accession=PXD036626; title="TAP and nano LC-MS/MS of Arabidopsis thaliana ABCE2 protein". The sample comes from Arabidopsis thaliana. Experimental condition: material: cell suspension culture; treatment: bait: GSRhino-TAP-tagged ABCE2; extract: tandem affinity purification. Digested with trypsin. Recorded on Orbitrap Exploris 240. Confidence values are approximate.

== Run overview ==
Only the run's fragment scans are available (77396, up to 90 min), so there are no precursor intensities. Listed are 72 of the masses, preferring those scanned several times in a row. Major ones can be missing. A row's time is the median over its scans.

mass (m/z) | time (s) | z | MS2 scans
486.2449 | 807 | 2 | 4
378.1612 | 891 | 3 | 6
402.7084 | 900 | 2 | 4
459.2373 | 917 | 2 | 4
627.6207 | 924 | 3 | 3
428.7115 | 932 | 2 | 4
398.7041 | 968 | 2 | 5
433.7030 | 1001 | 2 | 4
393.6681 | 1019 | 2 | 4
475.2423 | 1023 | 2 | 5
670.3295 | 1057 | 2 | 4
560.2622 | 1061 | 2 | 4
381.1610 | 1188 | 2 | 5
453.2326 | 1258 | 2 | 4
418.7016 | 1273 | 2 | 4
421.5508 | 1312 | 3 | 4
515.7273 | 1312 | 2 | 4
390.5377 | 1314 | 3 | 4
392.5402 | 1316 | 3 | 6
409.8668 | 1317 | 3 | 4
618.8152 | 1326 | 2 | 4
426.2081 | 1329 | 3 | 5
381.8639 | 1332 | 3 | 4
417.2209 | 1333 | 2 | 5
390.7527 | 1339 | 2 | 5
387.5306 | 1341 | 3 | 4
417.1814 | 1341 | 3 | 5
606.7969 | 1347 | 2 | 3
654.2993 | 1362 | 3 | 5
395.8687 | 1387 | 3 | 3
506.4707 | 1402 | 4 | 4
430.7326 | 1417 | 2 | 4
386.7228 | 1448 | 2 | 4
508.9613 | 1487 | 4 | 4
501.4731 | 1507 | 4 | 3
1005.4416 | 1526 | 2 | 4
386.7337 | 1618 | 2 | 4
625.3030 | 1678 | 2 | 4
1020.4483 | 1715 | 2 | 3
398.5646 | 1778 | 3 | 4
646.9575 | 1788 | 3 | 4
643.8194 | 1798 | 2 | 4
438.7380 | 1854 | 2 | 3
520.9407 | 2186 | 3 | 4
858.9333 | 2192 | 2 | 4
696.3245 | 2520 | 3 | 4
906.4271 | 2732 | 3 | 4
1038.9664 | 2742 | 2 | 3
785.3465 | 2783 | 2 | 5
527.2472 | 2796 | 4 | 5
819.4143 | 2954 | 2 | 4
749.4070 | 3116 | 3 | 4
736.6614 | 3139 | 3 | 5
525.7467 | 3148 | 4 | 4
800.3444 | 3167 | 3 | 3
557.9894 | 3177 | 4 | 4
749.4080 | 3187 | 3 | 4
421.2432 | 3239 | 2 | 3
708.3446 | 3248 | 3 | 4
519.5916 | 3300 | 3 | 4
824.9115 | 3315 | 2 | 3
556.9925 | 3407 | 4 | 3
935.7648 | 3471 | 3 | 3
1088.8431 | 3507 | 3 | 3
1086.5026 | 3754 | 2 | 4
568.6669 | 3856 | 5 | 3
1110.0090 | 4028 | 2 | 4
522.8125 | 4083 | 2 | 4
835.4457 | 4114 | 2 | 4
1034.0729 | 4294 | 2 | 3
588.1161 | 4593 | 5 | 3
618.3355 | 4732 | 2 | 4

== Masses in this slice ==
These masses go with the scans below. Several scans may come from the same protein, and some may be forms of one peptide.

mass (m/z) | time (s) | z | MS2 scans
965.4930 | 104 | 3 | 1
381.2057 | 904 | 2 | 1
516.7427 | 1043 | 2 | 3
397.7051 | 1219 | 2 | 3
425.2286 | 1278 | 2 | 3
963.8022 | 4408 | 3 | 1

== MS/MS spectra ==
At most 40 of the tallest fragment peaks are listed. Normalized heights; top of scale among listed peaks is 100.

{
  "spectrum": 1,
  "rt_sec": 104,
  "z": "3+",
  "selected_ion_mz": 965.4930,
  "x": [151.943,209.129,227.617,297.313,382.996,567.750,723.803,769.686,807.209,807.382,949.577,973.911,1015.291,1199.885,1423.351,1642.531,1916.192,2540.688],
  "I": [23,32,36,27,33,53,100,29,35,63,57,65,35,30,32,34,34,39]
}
Assignments: nothing assigned
Best candidate: not identified

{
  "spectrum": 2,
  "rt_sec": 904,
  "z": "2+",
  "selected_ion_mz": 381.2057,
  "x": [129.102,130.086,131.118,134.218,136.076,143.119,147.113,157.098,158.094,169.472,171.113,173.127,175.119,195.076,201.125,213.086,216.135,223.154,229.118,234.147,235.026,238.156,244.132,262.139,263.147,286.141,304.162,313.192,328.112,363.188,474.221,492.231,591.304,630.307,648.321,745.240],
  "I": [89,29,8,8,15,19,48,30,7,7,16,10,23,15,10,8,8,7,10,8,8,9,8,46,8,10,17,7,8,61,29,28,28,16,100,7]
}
Assignments: 147.113 -> y1 | 262.139 -> y2 | 363.188 -> y3 | 492.231 -> y4 | 591.304 -> y5 | 648.321 -> y6 | 171.113 -> b2 | 129.102 -> y1-H2O | 130.086 -> y1-NH3 | 244.132 -> y2-H2O | 474.221 -> y4-H2O | 630.307 -> y6-H2O | 143.119 -> a2 | 157.098 -> GV internal | 201.125 -> VE-CO internal | 229.118 -> VE internal | 286.141 -> GVE internal
Best candidate: IGVETDK
Confidence in the match: very strong

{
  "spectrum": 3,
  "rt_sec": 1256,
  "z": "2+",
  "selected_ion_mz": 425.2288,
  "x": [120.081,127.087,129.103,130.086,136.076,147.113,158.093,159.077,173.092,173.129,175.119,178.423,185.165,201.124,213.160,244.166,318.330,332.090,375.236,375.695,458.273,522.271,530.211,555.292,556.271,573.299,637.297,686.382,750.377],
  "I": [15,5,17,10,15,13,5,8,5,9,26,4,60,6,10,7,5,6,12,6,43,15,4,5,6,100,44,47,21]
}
Assignments: 175.119 -> y1 | 375.236 -> y3 | 522.271 -> y4 | 637.297 -> y5 | 750.377 -> y6 | 375.695 -> y6²⁺ | 213.160 -> b2 | 158.093 -> y1-NH3 | 458.273 -> y4-CH4SO | 573.299 -> y5-CH4SO | 686.382 -> y6-CH4SO | 185.165 -> a2
Best candidate: VLDM(ox)SIR
Confidence in the match: very strong

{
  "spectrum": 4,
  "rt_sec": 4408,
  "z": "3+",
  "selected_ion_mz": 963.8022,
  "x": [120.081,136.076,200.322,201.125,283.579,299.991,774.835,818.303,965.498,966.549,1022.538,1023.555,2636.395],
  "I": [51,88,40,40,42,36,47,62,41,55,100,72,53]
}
Assignments: 1022.538 -> y10 | 818.303 -> b7 | 774.835 -> b14²⁺ | 120.081 -> imm(F) | 136.076 -> imm(Y)
Best candidate: DDYSHAEPATYINAAFVGPLAYFAAGR via the M+2 peak
Confidence in the match: weak

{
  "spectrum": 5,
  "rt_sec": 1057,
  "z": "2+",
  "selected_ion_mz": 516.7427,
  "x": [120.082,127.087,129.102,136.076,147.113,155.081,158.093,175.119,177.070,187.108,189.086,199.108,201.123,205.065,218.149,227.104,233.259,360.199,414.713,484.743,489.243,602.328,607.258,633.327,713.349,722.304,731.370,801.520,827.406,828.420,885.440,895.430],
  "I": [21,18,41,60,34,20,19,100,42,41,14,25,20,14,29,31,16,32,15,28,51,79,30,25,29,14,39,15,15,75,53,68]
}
Assignments: 175.119 -> y1 | 360.199 -> y3 | 489.243 -> y4 | 602.328 -> y5 | 731.370 -> y6 | 828.420 -> y7 | 414.713 -> y7²⁺ | 885.440 -> y8 | 205.065 -> b2 | 158.093 -> y1-NH3 | 713.349 -> y6-H2O | 177.070 -> a2 | 484.743 -> precursor-CH4SO²⁺ | 127.087 -> GP-CO internal | 155.081 -> GP internal | 199.108 -> PE-CO internal | 227.104 -> PE internal
Best candidate: M(ox)GPELENAR
Confidence in the match: very strong

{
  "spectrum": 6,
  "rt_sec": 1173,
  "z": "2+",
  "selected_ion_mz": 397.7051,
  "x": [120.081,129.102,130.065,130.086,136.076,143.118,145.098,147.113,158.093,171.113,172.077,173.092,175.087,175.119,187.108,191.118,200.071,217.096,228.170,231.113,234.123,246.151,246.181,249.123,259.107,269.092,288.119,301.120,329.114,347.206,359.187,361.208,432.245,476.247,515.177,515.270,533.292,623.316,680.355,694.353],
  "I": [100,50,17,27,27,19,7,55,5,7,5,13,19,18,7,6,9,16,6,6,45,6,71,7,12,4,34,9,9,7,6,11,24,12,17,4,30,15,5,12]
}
Assignments: 147.113 -> y1 | 246.181 -> y2 | 361.208 -> y3 | 432.245 -> y4 | 533.292 -> y5 | 680.355 -> y6 | 129.102 -> y1-H2O | 130.086 -> y1-NH3 | 228.170 -> y2-H2O | 234.123 -> a2 | 145.098 -> TA-CO internal | 173.092 -> TA internal | 231.113 -> FT-H2O internal | 249.123 -> FT internal | 288.119 -> TAD internal | 120.081 -> imm(F)
Best candidate: NFTADVK
Confidence in the match: very strong

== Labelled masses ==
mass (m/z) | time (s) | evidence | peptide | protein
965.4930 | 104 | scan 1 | unlabelled | -
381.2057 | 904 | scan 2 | IGVETDK | LPD2 (or a close relative)
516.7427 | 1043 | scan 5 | M(ox)GPELENAR | CEL3
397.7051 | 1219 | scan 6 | NFTADVK | hypothetical protein (A0A7G2F9U7)
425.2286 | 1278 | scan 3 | VLDM(ox)SIR | At5g13450
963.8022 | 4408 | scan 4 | DDYSHAEPATYINAAFVGPLAYFAAGR via the M+2 peak (uncertain) | CEL3, if the peptide is right